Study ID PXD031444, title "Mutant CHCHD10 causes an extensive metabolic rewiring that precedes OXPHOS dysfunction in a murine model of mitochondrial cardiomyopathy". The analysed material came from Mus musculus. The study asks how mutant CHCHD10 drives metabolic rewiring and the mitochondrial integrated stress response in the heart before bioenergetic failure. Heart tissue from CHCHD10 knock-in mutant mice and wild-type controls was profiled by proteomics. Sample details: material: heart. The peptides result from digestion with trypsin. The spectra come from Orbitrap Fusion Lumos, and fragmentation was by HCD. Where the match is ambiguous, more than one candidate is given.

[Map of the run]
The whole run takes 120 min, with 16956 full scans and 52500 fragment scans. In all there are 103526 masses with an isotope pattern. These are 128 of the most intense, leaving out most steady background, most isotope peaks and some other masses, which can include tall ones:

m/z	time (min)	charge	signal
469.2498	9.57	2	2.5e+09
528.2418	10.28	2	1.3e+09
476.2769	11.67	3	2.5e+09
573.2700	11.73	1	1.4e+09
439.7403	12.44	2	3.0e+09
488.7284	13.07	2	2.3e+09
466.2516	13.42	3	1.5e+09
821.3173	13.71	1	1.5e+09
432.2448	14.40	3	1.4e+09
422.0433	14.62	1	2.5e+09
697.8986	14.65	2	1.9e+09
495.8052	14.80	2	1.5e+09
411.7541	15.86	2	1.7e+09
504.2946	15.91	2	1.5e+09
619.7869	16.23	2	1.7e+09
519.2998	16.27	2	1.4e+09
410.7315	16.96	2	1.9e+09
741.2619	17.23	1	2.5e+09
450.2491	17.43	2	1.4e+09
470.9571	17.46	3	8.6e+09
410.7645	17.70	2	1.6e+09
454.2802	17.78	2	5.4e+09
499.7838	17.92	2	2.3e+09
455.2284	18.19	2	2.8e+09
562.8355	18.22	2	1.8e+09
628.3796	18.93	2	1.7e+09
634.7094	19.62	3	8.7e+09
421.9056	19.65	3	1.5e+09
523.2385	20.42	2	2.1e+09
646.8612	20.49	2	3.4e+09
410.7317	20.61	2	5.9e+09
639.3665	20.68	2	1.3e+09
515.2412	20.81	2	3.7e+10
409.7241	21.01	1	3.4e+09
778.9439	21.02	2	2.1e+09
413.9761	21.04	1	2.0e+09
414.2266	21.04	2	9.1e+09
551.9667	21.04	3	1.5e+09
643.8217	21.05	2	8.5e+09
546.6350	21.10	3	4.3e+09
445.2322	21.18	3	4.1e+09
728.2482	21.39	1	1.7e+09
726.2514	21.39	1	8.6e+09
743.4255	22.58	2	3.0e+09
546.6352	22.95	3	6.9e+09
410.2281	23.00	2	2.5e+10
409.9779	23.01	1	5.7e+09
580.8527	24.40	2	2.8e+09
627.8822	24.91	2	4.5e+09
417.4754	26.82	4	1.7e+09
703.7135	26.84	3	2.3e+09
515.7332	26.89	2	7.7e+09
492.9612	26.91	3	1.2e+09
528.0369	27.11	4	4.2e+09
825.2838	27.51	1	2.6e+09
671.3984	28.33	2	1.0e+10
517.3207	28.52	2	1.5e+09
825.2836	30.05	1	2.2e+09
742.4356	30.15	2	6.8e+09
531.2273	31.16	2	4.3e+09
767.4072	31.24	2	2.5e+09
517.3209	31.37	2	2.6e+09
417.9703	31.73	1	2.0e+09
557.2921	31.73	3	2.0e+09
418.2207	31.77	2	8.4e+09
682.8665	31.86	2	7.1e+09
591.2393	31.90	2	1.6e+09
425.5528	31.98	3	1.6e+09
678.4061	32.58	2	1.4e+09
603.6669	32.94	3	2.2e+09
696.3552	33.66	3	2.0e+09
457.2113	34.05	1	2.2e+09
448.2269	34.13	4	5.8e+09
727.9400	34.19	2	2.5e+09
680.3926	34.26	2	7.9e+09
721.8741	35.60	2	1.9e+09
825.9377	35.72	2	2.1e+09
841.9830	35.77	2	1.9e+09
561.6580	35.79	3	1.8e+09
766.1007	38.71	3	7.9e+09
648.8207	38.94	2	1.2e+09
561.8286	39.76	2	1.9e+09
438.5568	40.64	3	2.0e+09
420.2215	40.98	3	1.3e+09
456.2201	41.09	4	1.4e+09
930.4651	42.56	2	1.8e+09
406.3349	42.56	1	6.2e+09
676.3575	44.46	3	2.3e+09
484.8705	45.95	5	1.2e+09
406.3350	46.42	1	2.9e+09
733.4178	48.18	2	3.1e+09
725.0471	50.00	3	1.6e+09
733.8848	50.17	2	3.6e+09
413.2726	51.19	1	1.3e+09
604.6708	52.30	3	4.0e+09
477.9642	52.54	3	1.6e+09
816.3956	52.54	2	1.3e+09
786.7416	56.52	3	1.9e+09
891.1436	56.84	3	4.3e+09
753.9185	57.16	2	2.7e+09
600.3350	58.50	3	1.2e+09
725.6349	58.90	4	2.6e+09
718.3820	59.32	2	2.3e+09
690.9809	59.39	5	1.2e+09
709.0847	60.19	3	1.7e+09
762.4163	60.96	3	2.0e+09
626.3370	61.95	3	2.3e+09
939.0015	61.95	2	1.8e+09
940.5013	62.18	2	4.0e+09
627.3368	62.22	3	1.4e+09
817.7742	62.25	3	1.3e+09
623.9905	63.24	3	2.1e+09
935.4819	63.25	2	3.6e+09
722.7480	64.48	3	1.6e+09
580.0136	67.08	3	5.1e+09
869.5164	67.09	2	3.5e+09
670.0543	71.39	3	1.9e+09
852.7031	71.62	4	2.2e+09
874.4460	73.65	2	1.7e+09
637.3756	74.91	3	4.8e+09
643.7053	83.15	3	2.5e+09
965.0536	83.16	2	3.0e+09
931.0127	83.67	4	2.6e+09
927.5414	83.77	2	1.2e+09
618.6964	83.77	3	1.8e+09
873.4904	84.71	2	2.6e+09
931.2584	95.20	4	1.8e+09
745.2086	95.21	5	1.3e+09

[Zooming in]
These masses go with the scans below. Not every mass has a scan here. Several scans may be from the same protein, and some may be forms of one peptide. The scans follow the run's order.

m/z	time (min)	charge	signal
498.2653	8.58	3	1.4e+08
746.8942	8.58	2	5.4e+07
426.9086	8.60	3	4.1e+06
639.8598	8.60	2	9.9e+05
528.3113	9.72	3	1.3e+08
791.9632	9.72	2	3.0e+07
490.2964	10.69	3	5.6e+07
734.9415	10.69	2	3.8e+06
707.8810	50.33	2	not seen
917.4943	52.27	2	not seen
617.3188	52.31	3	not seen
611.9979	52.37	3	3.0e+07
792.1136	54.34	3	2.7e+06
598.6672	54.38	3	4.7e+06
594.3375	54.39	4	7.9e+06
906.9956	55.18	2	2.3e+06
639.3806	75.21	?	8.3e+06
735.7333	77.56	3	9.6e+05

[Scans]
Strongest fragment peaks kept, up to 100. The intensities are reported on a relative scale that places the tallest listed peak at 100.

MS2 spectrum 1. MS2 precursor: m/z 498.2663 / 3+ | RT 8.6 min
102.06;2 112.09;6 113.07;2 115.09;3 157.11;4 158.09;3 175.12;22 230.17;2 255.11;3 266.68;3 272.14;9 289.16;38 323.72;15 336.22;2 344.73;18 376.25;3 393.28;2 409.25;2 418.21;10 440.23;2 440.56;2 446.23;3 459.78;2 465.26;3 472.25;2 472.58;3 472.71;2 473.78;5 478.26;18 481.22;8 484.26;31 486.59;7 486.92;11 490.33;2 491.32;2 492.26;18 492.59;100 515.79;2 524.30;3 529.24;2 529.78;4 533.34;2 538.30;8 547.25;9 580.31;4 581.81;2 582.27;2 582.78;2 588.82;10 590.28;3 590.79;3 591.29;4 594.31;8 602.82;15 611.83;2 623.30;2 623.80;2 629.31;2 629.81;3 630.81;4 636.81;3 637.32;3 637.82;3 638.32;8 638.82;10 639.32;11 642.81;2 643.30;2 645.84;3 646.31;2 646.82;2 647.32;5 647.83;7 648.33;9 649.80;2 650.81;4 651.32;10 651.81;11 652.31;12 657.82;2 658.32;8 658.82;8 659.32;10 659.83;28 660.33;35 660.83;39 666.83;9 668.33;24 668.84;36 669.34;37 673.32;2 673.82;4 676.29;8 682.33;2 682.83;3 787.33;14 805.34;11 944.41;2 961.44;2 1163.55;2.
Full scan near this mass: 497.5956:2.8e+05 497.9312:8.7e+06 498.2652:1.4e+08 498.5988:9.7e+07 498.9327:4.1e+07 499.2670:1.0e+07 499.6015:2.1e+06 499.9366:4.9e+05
Peptide candidates:
1. [+304.2071]-ARREEEENR (confidence 99%)
Protein: Troponin T, cardiac muscle (Tnnt2, P50752)
Interpreted peaks:
ion	m/z
y1 +R	175.12
y2 +N	289.16
y3 +E	418.21
y4 +E	547.25
y5 +E	676.29
y6 +E	805.34
y7 +R	961.44
y7^2+	481.22
b1 +[+304.2071]-A	376.25
b2^2+ +R	266.68
b3^2+ +R	344.73
b4^2+ +E	409.25
b5^2+ +E	473.78
b6^2+ +E	538.30
b7^2+ +E	602.82
y1-H2O	157.11
y1-NH3	158.09
y2-NH3	272.14
y4-H2O	529.24
y6-H2O	787.33
y7-NH3	944.41
y7-NH3^2+	472.71
b3-NH3^2+	336.22
b5-NH3^2+	465.26
b6-NH3^2+	529.78
b7-NH3^2+	594.31
p-H2O^3+	492.26
p-NH3^3+	492.59
imm E	102.06
imm R-NH3	112.09

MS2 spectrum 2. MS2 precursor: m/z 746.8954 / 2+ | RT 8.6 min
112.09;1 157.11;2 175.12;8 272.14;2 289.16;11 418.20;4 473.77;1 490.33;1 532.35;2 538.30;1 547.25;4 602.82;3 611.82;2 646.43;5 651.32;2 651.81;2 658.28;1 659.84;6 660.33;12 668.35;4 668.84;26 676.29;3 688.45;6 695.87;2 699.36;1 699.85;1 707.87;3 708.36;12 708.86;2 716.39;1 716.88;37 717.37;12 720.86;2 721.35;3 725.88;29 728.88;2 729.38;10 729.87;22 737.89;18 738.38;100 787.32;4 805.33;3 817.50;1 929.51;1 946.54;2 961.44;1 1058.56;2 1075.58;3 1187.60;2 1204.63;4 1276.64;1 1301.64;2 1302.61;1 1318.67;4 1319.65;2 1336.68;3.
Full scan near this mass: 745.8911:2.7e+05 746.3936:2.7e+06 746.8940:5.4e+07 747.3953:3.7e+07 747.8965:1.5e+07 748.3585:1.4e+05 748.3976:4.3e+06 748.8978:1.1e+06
The same neutral mass as scan 1, at another charge and at about the same time. Shared peaks include that scan's b7^2+, y1, y2, y3, y4, y5, y6 and y7.
Peptide candidates:
1. [+304.2071]-ARREEEENR (confidence 99%)
Protein: Troponin T, cardiac muscle (Tnnt2, P50752)
Interpreted peaks:
ion	m/z
y1 +R	175.12
y2 +N	289.16
y3 +E	418.20
y4 +E	547.25
y5 +E	676.29
y6 +E	805.33
y7 +R	961.44
b2 +[+304.2071]-AR	532.35
b3 +R	688.45
b4 +E	817.50
b5 +E	946.54
b5^2+	473.77
b6 +E	1075.58
b6^2+	538.30
b7 +E	1204.63
b7^2+	602.82
b8 +N	1318.67
b8^2+	659.84
y1-H2O	157.11
y2-NH3	272.14
y5-H2O	658.28
y6-H2O	787.32
b5-NH3	929.51
b6-NH3	1058.56
b7-NH3	1187.60
b8-NH3	1301.64
b8-NH3^2+	651.32
p-H2O^2+	737.89
p-NH3^2+	738.38
imm R-NH3	112.09

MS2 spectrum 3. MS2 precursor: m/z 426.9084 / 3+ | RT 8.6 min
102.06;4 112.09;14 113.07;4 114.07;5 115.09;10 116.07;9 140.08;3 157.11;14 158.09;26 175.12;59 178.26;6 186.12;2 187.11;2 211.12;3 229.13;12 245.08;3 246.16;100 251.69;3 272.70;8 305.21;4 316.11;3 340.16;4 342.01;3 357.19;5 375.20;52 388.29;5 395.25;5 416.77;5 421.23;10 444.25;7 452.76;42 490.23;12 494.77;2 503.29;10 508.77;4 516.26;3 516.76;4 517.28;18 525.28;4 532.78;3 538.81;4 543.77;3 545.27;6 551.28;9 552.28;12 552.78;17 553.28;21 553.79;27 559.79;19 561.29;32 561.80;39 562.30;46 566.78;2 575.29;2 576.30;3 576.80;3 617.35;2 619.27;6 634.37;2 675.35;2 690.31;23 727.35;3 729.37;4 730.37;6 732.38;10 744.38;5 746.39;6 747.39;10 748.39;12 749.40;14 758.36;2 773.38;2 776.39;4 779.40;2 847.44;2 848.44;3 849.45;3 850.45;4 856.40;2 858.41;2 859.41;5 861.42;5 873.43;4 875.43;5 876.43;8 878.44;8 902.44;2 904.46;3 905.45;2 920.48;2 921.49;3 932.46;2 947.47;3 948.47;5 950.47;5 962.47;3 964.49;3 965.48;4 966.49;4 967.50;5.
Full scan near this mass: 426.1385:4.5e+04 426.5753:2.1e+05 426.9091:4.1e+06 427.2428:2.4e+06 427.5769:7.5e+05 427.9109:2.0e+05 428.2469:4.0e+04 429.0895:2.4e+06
Peptide candidates:
1. RK[+304.2071]AEDEAR (confidence 99%)
Protein: Troponin T, cardiac muscle (Tnnt2, P50752)
Interpreted peaks:
ion	m/z
y1 +R	175.12
y2 +A	246.16
y3 +E	375.20
y4 +D	490.23
y5 +E	619.27
y6 +A	690.31
b4^2+	395.25
b5^2+ +D	452.76
b6^2+ +E	517.28
y1-H2O	157.11
y1-NH3	158.09
y2-NH3	229.13
y3-H2O	357.19
b5-NH3^2+	444.25
b6-NH3^2+	508.77
p-NH3^3+	421.23
int(ED)	245.08
int(AED)	316.11
imm E	102.06
imm R-NH3	112.09
intact tag	305.21

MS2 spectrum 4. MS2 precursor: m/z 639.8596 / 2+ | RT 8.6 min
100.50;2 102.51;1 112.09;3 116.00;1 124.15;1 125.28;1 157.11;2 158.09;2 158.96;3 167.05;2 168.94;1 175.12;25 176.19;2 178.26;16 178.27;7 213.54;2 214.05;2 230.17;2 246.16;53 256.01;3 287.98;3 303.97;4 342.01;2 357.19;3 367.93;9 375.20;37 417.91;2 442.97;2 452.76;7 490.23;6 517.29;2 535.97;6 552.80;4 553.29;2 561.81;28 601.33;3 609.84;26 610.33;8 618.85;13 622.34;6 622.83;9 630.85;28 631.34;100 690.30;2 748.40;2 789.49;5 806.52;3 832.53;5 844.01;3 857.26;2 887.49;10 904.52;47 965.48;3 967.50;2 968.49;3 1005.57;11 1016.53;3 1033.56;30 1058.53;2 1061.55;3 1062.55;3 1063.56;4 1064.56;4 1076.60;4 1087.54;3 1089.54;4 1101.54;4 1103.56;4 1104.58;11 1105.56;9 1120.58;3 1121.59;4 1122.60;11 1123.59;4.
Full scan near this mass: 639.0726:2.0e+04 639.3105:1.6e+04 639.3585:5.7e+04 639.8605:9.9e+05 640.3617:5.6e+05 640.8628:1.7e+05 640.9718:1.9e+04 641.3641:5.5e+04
Same neutral mass as scan 3, at another charge and at about the same time. Recurring here: that scan's b5^2+, b6^2+, y1, y2, y3, y4 and y6.
Peptide candidates:
1. RK[+304.2071]AEDEAR (confidence 99%)
Protein: Troponin T, cardiac muscle (Tnnt2, P50752)
Interpreted peaks:
ion	m/z
y1 +R	175.12
y2 +A	246.16
y3 +E	375.20
y4 +D	490.23
y6 +AE	690.30
y7 +K[+304.2071]	1122.60
y7^2+	561.81
b4	789.49
b5 +D	904.52
b5^2+	452.76
b6 +E	1033.56
b6^2+	517.29
b7^2+ +A	552.80
y1-H2O	157.11
y1-NH3	158.09
y3-H2O	357.19
y7-NH3^2+	553.29
b5-NH3	887.49
b6-NH3	1016.53
a6	1005.57
p-H2O^2+	630.85
p-NH3^2+	631.34
imm R-NH3	112.09

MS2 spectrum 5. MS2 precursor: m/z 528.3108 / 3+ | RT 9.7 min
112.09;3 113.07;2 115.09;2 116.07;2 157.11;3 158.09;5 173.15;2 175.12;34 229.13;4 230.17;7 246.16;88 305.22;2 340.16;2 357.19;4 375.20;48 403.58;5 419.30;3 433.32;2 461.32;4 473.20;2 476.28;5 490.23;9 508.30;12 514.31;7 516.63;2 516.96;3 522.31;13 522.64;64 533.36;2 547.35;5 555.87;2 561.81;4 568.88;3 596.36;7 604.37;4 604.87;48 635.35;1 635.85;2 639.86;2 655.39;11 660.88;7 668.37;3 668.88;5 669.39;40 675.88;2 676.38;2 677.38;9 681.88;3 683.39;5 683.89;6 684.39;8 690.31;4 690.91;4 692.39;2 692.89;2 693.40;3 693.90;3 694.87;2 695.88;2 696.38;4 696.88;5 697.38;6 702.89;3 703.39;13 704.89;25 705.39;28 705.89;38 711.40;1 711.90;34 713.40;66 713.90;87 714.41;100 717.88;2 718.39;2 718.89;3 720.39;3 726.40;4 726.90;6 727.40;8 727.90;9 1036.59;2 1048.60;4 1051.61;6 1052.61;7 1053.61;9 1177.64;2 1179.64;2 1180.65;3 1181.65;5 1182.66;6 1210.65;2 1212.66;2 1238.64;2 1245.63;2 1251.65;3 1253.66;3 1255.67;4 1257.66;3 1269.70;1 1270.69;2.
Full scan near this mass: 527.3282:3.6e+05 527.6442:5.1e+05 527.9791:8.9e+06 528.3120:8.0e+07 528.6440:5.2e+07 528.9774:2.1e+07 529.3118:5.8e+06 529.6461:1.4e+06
Relative to scan 4, the neutral mass is about 304.21 Da heavier. Recurring here: scan 4's y1, y2, y3, y4, y6 and y7^2+. Shifted by that mass, divided by the ion's charge: that scan's b5^2+ to 604.87, b6^2+ to 669.39.
Peptide candidates:
1. [+304.2071]-RK[+304.2071]AEDEAR (confidence 99%)
Protein: Troponin T, cardiac muscle (Tnnt2, P50752)
Interpreted peaks:
ion	m/z
y1 +R	175.12
y2 +A	246.16
y3 +E	375.20
y4 +D	490.23
y6 +AE	690.31
y7^2+ +K[+304.2071]	561.81
b1 +[+304.2071]-R	461.32
b4^2+ +K[+304.2071]AE	547.35
b5^2+ +D	604.87
b6^2+ +E	669.39
y1-H2O	157.11
y1-NH3	158.09
y2-NH3	229.13
y3-H2O	357.19
y4-NH3	473.20
b5-NH3^2+	596.36
b6-NH3^2+	660.88
p-H2O^3+	522.31
p-NH3^3+	522.64
imm R-NH3	112.09
intact tag	305.22

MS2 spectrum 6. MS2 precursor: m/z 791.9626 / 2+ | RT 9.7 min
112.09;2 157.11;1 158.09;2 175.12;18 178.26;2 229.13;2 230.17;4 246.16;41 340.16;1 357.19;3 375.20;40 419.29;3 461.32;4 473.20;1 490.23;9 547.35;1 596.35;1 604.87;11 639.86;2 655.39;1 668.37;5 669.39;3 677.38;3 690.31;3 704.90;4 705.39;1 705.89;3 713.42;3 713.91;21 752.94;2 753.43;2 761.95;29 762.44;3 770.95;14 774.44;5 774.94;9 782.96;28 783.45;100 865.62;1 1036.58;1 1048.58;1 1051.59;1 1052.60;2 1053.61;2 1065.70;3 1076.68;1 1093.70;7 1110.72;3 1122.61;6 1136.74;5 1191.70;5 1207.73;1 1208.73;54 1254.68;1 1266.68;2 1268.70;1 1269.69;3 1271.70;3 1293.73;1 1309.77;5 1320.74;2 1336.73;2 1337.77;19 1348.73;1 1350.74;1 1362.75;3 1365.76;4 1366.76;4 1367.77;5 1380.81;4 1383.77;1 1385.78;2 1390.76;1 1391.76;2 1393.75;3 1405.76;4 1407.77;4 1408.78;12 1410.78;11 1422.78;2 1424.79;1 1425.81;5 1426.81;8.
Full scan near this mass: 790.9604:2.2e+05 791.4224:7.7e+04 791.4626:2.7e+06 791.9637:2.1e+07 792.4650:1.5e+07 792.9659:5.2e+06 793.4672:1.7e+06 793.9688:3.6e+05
Same neutral mass as scan 5, at another charge and at about the same time. The peaks in common include that scan's b4^2+, b5^2+, b6^2+, y1, y2, y3, y4 and y6.
Peptide candidates:
1. [+304.2071]-RK[+304.2071]AEDEAR (confidence 99%)
Protein: Troponin T, cardiac muscle (Tnnt2, P50752)
Interpreted peaks:
ion	m/z
y1 +R	175.12
y2 +A	246.16
y3 +E	375.20
y4 +D	490.23
y6 +AE	690.31
y7 +K[+304.2071]	1122.61
b1 +[+304.2071]-R	461.32
b4 +K[+304.2071]AE	1093.70
b4^2+	547.35
b5 +D	1208.73
b5^2+	604.87
b6 +E	1337.77
b6^2+	669.39
b7^2+ +A	704.90
y1-H2O	157.11
y1-NH3	158.09
y2-NH3	229.13
y3-H2O	357.19
y4-NH3	473.20
b4-NH3	1076.68
b5-NH3	1191.70
b5-NH3^2+	596.35
b6-NH3	1320.74
a2	865.62
a4	1065.70
a6	1309.77
p-H2O^2+	782.96
p-NH3^2+	783.45
imm R-NH3	112.09

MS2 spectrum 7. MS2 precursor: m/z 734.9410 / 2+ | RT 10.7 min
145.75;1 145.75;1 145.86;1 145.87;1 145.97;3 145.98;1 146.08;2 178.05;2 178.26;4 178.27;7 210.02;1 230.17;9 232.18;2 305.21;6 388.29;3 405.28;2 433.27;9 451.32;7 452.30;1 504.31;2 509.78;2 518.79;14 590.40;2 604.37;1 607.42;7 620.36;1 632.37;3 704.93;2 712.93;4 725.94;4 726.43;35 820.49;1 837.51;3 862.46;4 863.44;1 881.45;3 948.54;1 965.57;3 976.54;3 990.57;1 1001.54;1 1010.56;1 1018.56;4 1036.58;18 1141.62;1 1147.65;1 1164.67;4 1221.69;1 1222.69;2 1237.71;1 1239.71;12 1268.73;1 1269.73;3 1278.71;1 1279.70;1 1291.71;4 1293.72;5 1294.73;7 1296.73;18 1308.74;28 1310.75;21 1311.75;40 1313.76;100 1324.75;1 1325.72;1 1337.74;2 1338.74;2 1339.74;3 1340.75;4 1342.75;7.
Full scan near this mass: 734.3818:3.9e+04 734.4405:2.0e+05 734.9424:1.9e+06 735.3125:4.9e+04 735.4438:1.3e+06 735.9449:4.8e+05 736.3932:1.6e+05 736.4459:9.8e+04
Peptide candidates:
1. [+304.2071]-QAQTERK[+304.2071] (confidence 95%)
Protein: Troponin T, cardiac muscle (Tnnt2, P50752)
Interpreted peaks:
ion	m/z
y1 +K[+304.2071]	451.32
y2 +R	607.42
y4 +TE	837.51
y5 +Q	965.57
b1 +[+304.2071]-Q	433.27
b2 +A	504.31
b3 +Q	632.37
b5 +TE	862.46
b6 +R	1018.56
b6^2+	509.78
y2-NH3	590.40
y4-NH3	820.49
y5-NH3	948.54
b6-NH3	1001.54
a1	405.28
a3	604.37
a6	990.57
p-H2O^2+	725.94
p-NH3^2+	726.43
intact tag	305.21

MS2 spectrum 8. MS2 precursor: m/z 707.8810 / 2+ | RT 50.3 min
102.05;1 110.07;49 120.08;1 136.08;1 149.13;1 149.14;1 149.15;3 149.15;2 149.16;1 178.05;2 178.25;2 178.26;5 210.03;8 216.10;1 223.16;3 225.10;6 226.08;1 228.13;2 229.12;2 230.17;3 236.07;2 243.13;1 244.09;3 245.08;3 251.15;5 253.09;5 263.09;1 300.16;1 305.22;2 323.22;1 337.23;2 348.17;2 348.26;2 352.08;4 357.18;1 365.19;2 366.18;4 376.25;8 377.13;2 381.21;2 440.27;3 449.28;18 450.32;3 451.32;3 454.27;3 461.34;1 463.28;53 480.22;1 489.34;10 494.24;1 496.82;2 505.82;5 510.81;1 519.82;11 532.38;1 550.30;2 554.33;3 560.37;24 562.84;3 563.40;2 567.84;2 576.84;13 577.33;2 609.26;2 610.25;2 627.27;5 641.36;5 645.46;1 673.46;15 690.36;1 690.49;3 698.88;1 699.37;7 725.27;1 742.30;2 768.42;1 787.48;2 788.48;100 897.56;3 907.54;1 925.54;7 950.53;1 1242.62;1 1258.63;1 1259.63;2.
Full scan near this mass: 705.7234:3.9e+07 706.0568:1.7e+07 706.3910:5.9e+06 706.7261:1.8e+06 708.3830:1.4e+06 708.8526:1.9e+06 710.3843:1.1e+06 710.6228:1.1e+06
Peptide candidates:
1. [+304.2071]-ALAIDHLNED (confidence 99%)
Protein: Troponin T, cardiac muscle (Tnnt2, P50752)
Interpreted peaks:
ion	m/z
y2 +ED	263.09
y3 +N	377.13
y5 +HL	627.27
y6 +D	742.30
b1 +[+304.2071]-A	376.25
b2 +L	489.34
b3 +A	560.37
b4 +I	673.46
b5 +D	788.48
b6 +H	925.54
b6^2+	463.28
b7^2+ +L	519.82
b8^2+ +N	576.84
b9^2+ +E	641.36
y2-H2O	245.08
y5-H2O	609.26
y5-NH3	610.25
y6-NH3	725.27
b6-H2O	907.54
b6-H2O^2+	454.27
b7-H2O^2+	510.81
b8-H2O^2+	567.84
a1	348.26
a2	461.34
a3	532.38
a4	645.46
p-H2O^2+	698.88
p-NH3^2+	699.37
int(NE-CO)	216.10
int(HL-CO)	223.16
int(DH-CO)	225.10
int(NE-H2O)	226.08
int(LN)	228.13
int(ID)	229.12
int(NE)	244.09
int(HL)	251.15
int(DH)	253.09
int(AID)	300.16
int(LNE)	357.18
int(HLN)	365.19
int(IDH)	366.18
int(DHLN)	480.22
int(HLNE)	494.24
imm E	102.05
imm H	110.07
intact tag	305.22

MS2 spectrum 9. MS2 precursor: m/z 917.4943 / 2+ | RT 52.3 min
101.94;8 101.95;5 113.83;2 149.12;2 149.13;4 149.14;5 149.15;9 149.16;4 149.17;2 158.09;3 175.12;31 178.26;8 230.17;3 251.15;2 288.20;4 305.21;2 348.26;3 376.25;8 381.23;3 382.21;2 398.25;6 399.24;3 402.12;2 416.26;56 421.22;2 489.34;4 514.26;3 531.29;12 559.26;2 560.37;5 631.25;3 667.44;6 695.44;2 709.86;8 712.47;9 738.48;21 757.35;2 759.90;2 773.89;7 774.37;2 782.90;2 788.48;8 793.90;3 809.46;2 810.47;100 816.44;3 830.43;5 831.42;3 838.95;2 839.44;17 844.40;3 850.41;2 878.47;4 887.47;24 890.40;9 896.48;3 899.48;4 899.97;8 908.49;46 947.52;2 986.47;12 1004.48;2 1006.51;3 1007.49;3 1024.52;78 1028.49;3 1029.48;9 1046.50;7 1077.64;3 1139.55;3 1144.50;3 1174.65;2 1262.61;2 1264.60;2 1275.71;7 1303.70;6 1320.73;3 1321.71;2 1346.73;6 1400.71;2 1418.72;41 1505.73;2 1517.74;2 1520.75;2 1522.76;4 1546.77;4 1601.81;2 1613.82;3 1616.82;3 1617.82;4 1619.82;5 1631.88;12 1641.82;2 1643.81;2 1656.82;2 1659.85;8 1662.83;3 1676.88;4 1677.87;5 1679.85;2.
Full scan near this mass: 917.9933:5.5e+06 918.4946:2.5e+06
Peptide candidates: no peptide assigned

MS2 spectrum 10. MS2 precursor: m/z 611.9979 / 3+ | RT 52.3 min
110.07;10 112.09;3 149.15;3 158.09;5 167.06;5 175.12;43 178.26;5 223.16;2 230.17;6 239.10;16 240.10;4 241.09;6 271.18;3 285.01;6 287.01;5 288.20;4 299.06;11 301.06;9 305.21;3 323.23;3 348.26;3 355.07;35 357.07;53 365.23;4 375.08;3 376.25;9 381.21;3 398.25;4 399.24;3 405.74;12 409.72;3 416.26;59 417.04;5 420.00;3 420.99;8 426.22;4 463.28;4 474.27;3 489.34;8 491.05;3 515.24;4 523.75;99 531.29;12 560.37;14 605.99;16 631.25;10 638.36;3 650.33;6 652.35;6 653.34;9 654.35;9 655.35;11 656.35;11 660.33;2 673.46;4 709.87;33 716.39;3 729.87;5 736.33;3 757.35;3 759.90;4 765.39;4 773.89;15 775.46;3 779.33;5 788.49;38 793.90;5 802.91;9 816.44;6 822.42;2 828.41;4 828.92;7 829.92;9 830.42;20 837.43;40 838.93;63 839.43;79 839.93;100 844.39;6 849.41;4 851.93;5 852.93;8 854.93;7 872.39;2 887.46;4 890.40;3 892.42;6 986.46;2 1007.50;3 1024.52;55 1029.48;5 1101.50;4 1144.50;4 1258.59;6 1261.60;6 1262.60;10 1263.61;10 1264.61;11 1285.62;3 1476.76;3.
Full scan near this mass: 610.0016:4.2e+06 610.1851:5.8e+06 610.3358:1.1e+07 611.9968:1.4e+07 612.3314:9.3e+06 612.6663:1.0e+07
Against scan 8, the neutral mass is about 419.22 Da heavier. Shared peaks include that scan's b1, b2, b3 and b4.
Peptide candidates:
1. [+304.2071]-ALAIDHLNEDQLR + a sodium ion in place of a proton (+21.982 Da) (site open) (confidence 90%)
Protein: Troponin T, cardiac muscle (Tnnt2, P50752)
Interpreted peaks:
ion	m/z
y1 +R	175.12
y2 +L	288.20
y3 +Q	416.26
y4 +D	531.29
y5 +E	660.33
y7 +LN	887.46
y8 +H	1024.52
y12^2+	729.87
b1 +[+304.2071]-A	376.25
b2 +L	489.34
b3 +A	560.37
b4 +I	673.46
b6^2+ +D[+21.9819]H	474.27
b9^2+ +LNE	652.35
b10^2+ +D	709.87
b11^2+ +Q	773.89
y1-NH3	158.09
y2-NH3	271.18
y3-H2O	398.25
y3-NH3	399.24
y6-NH3	757.35
y8-NH3	1007.50
y9-NH3	1144.50
b11-NH3^2+	765.39
a1	348.26
p-H2O^3+	605.99
imm H	110.07
imm R-NH3	112.09
intact tag	305.21

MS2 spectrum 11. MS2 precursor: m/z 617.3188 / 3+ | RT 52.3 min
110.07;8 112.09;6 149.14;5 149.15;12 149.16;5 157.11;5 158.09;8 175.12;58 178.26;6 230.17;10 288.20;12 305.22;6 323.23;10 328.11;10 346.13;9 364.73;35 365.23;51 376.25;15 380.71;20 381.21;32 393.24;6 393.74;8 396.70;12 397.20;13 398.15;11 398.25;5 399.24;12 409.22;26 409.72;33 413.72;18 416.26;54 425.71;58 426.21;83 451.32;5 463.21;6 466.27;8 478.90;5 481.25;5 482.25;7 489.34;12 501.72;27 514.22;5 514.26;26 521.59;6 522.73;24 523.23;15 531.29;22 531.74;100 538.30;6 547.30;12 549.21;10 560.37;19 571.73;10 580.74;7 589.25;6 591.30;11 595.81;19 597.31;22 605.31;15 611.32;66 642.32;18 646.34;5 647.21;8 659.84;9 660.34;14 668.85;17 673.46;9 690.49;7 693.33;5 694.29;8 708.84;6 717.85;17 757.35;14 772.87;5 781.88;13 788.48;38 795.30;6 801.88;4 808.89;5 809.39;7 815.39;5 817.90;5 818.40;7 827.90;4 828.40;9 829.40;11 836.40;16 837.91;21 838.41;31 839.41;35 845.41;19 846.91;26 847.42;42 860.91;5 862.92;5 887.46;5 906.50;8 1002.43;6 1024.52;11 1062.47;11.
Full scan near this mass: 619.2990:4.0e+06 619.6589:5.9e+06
Peptide candidates: unidentified

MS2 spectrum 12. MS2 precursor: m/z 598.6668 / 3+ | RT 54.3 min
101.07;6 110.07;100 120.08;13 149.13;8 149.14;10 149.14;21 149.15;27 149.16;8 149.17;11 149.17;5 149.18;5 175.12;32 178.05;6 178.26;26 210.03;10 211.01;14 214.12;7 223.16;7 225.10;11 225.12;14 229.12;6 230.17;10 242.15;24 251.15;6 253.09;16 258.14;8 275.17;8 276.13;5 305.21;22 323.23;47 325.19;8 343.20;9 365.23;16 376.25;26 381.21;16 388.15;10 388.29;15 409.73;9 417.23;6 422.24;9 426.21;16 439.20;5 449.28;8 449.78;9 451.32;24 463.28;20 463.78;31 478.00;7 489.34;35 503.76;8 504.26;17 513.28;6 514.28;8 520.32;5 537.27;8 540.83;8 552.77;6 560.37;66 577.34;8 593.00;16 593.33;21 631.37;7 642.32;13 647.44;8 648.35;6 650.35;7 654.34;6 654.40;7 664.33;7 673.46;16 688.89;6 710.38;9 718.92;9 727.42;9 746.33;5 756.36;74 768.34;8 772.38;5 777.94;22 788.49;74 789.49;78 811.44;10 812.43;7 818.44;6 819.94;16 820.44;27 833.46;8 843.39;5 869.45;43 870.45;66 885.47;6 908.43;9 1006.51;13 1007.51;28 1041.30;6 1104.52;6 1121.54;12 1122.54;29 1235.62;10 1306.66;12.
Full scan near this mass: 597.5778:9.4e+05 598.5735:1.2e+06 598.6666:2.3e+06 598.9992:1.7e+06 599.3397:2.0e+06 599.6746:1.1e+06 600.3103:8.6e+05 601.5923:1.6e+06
Compared with scan 10, this peptide measures about 39.99 Da lighter. The peaks in common include that scan's b1, b2, b3, b4 and y1.
Peptide candidates:
1. [+304.2071]-ALAIDHLNED[-18.0106]QLR (confidence 80%)
2. [+304.2071]-ALAIDHLNE[-18.0106]DQLR (confidence 5%)
Protein: Troponin T, cardiac muscle (Tnnt2, P50752)
Interpreted peaks for the leading candidate:
ion	m/z
y1 +R	175.12
y4 +D[-18.0106]QL	513.28
y5 +E	642.32
y6 +N	756.36
y7 +L	869.45
y8 +H	1006.51
y8^2+	503.76
y9 +D	1121.54
b1 +[+304.2071]-A	376.25
b2 +L	489.34
b3 +A	560.37
b4 +I	673.46
b5 +D	788.49
b6^2+ +H	463.28
imm Q	101.07
imm H	110.07
intact tag	305.21

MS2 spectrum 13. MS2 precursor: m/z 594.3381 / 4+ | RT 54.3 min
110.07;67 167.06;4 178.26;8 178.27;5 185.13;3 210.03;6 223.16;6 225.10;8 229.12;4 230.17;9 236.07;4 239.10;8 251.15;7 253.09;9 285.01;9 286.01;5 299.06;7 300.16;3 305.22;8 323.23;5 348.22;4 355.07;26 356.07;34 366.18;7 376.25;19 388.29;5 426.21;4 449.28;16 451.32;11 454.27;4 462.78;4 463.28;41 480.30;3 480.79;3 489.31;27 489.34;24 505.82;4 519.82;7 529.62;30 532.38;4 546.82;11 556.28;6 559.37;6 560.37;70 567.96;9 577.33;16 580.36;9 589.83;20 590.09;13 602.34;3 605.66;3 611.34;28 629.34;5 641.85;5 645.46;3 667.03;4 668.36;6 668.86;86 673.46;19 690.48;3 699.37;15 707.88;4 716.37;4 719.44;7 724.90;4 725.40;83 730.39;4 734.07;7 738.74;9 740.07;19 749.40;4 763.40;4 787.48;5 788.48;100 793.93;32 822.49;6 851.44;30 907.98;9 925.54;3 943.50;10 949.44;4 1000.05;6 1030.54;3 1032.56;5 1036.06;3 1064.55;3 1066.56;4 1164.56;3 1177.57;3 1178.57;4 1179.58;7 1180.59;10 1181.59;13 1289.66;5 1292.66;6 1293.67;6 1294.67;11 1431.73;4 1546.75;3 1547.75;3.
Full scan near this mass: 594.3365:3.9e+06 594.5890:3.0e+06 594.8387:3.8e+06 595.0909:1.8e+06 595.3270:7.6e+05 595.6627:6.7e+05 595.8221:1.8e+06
Compared with scan 8, the neutral mass is about 959.58 Da heavier. Recurring here: scan 8's b1, b2, b3, b4, b5, b6, b6^2+ and b7^2+.
Peptide candidates:
1. [+304.2071]-ALAIDHLN[+0.9840]EDQLREK[+304.2071] (confidence 99%)
Protein: Troponin T, cardiac muscle (Tnnt2, P50752)
Interpreted peaks:
ion	m/z
y1 +K[+304.2071]	451.32
y2 +E	580.36
y5^2+ +QLR	489.31
y6^2+ +D	546.82
y7^2+ +E	611.34
y8^2+ +N[+0.9840]	668.86
y9^2+ +L	725.40
y10^2+ +H	793.93
y10^3+	529.62
y11^2+ +D	851.44
y11^3+	567.96
y12^2+ +I	907.98
y12^3+	605.66
y13^2+ +A	943.50
y13^3+	629.34
y14^2+ +L	1000.05
y14^3+	667.03
b1 +[+304.2071]-A	376.25
b2 +L	489.34
b3 +A	560.37
b4 +I	673.46
b5 +D	788.48
b6 +H	925.54
b6^2+	463.28
b7^2+ +L	519.82
b8^2+ +N[+0.9840]	577.33
b9^2+ +E	641.85
b10^2+ +D	699.37
b11^2+ +Q	763.40
y3-NH3	719.44
y5-H2O^2+	480.30
y5-NH3^2+	480.79
y7-H2O^2+	602.34
b6-H2O^2+	454.27
a3	532.38
a4	645.46
p-H2O^4+	589.83
p-NH3^4+	590.09
int(LA)	185.13
int(HL-CO)	223.16
int(DH-CO)	225.10
int(ID)	229.12
int(HL)	251.15
int(DH)	253.09
int(AID)	300.16
int(IDH)	366.18
imm H	110.07
intact tag	305.22

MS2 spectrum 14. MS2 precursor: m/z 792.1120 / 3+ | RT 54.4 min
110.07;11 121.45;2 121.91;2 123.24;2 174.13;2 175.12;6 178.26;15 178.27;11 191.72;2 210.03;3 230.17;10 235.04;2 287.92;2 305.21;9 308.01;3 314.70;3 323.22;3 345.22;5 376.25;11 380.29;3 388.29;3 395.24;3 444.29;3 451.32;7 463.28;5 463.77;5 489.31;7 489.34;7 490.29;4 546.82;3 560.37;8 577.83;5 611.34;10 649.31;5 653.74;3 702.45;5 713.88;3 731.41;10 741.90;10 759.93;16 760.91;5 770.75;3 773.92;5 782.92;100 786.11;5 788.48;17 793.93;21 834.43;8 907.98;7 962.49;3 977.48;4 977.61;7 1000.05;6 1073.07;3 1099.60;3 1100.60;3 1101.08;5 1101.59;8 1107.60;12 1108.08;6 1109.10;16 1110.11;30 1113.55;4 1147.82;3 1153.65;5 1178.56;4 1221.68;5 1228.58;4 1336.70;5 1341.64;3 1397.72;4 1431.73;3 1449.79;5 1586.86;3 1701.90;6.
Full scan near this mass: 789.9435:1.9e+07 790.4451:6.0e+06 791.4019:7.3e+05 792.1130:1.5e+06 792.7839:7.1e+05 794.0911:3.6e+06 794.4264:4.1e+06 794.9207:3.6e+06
The same neutral mass as scan 13, in a different charge state and at about the same time. Recurring here: that scan's b6^2+, y1, y5^2+, y6^2+, y7^2+, y10^2+, y12^2+ and y14^2+.
Peptide candidates:
1. [+304.2071]-ALAIDHLN[+0.9840]EDQLREK[+304.2071] (confidence 99%)
Protein: Troponin T, cardiac muscle (Tnnt2, P50752)
Interpreted peaks:
ion	m/z
y1 +K[+304.2071]	451.32
y5	977.61
y5^2+	489.31
y6^2+ +D	546.82
y7 +E	1221.68
y7^2+	611.34
y8 +N[+0.9840]	1336.70
y9 +L	1449.79
y10 +H	1586.86
y10^2+	793.93
y12^2+ +ID	907.98
y14^2+ +LA	1000.05
b1 +[+304.2071]-A	376.25
b2 +L	489.34
b3 +A	560.37
b5 +ID	788.48
b6^2+ +H	463.28
b8 +LN[+0.9840]	1153.65
b10 +ED	1397.72
p-H2O^3+	786.11
imm H	110.07
intact tag	305.21

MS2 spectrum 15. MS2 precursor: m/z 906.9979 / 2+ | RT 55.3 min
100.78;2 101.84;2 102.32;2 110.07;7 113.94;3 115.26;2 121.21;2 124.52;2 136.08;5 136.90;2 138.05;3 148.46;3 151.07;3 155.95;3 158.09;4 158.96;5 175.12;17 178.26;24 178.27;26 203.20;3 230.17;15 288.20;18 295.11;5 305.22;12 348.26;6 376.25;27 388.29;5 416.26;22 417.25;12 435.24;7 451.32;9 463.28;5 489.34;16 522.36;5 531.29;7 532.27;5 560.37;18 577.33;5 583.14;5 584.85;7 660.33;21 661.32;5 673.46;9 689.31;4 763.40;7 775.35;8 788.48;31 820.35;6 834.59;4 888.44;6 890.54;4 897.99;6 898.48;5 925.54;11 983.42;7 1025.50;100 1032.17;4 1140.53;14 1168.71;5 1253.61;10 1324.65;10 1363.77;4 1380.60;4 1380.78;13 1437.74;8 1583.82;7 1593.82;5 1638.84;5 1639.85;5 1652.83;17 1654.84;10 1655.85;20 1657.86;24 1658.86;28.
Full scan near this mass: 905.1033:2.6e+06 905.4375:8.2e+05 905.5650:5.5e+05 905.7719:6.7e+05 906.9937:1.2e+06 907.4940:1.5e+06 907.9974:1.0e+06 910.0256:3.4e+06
Against scan 14, the neutral mass is about 561.33 Da lighter. Recurring here: scan 14's b1, b2, b3, b5 and b6^2+. Shifted by that mass: scan 14's y5 to 416.26 (y3 here), y7 to 660.33 (y5 here), y8 to 775.35 (y6 here), y9 to 888.44 (y7 here).
Peptide candidates:
1. [+304.2071]-ALAIDHLN[+0.9840]EDQLR (confidence 95%)
2. [+304.2071]-ALAIDHLNEDQ[+0.9840]LR (confidence 5%)
Protein: Troponin T, cardiac muscle (Tnnt2, P50752)
Interpreted peaks for the leading candidate:
ion	m/z
y1 +R	175.12
y2 +L	288.20
y3 +Q	416.26
y4 +D	531.29
y5 +E	660.33
y6 +N[+0.9840]	775.35
y7 +L	888.44
y8 +H	1025.50
y9 +D	1140.53
y10 +I	1253.61
y11 +A	1324.65
y12 +L	1437.74
b1 +[+304.2071]-A	376.25
b2 +L	489.34
b3 +A	560.37
b4 +I	673.46
b5 +D	788.48
b6 +H	925.54
b6^2+	463.28
b8^2+ +LN[+0.9840]	577.33
b11^2+ +EDQ	763.40
y1-NH3	158.09
a1	348.26
p-H2O^2+	897.99
p-NH3^2+	898.48
imm H	110.07
intact tag	305.22

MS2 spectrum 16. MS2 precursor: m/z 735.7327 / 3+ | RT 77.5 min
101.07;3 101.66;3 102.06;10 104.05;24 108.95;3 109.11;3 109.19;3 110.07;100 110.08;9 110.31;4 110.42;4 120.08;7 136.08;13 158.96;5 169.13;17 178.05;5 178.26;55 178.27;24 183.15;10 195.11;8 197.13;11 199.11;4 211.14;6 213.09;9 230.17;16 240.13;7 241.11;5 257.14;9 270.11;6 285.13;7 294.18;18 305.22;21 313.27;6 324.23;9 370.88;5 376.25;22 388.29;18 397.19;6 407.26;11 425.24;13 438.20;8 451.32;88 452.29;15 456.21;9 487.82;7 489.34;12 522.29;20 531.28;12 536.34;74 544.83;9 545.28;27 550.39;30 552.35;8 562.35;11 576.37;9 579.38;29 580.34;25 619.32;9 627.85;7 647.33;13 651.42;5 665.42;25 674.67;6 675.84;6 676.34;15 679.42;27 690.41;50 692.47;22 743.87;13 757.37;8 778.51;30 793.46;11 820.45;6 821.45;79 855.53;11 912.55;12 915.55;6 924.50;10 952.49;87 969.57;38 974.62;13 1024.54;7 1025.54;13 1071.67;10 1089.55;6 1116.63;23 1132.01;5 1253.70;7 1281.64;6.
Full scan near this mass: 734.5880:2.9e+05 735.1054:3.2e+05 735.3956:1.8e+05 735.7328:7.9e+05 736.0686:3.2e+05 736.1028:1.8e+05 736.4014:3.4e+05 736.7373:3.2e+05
Peptide candidates:
1. [+304.2071]-ALSNMMHFGGYIQK[+304.2071] (confidence 99%)
Protein: Troponin T, cardiac muscle (Tnnt2, P50752)
Interpreted peaks:
ion	m/z
y1 +K[+304.2071]	451.32
y2 +Q	579.38
y3 +I	692.47
y4 +Y	855.53
y5 +G	912.55
y6 +G	969.57
y7 +F	1116.63
y8 +H	1253.70
b1 +[+304.2071]-A	376.25
b2 +L	489.34
b3 +S	576.37
b4 +N	690.41
b5 +M	821.45
b6 +M	952.49
b7 +H	1089.55
b7^2+	545.28
b9^2+ +FG	647.33
b10^2+ +G	675.84
b11^2+ +Y	757.37
y2-NH3	562.35
a5	793.46
a6	924.50
int(HF-CO)	257.14
int(HF)	285.13
imm Q	101.07
imm M	104.05
imm H	110.07
imm F	120.08
imm Y	136.08
intact tag	305.22

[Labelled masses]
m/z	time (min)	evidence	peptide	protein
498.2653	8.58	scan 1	[+304.2071]-ARREEEENR	Tnnt2
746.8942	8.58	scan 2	[+304.2071]-ARREEEENR	Tnnt2
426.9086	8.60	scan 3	RK[+304.2071]AEDEAR	Tnnt2
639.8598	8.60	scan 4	RK[+304.2071]AEDEAR	Tnnt2
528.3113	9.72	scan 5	[+304.2071]-RK[+304.2071]AEDEAR	Tnnt2
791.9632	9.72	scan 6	[+304.2071]-RK[+304.2071]AEDEAR	Tnnt2
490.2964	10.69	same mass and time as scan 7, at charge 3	[+304.2071]-QAQTERK[+304.2071]	Tnnt2
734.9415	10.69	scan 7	[+304.2071]-QAQTERK[+304.2071]	Tnnt2
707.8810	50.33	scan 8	[+304.2071]-ALAIDHLNED	Tnnt2
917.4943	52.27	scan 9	unknown	-
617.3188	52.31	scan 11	unknown	-
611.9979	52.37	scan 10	[+304.2071]-ALAIDHLNEDQLR with a sodium ion in place of a proton (+21.982 Da) (unlocalised)	Tnnt2
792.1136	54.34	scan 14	[+304.2071]-ALAIDHLN[+0.9840]EDQLREK[+304.2071]	Tnnt2
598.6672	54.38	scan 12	[+304.2071]-ALAIDHLNED[-18.0106]QLR (site uncertain)	Tnnt2
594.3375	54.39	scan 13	[+304.2071]-ALAIDHLN[+0.9840]EDQLREK[+304.2071]	Tnnt2
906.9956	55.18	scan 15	[+304.2071]-ALAIDHLN[+0.9840]EDQLR (site uncertain)	Tnnt2
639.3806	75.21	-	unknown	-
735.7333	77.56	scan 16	[+304.2071]-ALSNMMHFGGYIQK[+304.2071]	Tnnt2

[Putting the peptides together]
- Scans 1, 2, 3, 4, 5, 6, 7, 8, 10, 12, 13, 14, 15 and 16: 7 peptides of Troponin T, cardiac muscle (Tnnt2, P50752). These scans cover residues 170-186, 190-210 and 231-245 of its 301 residues.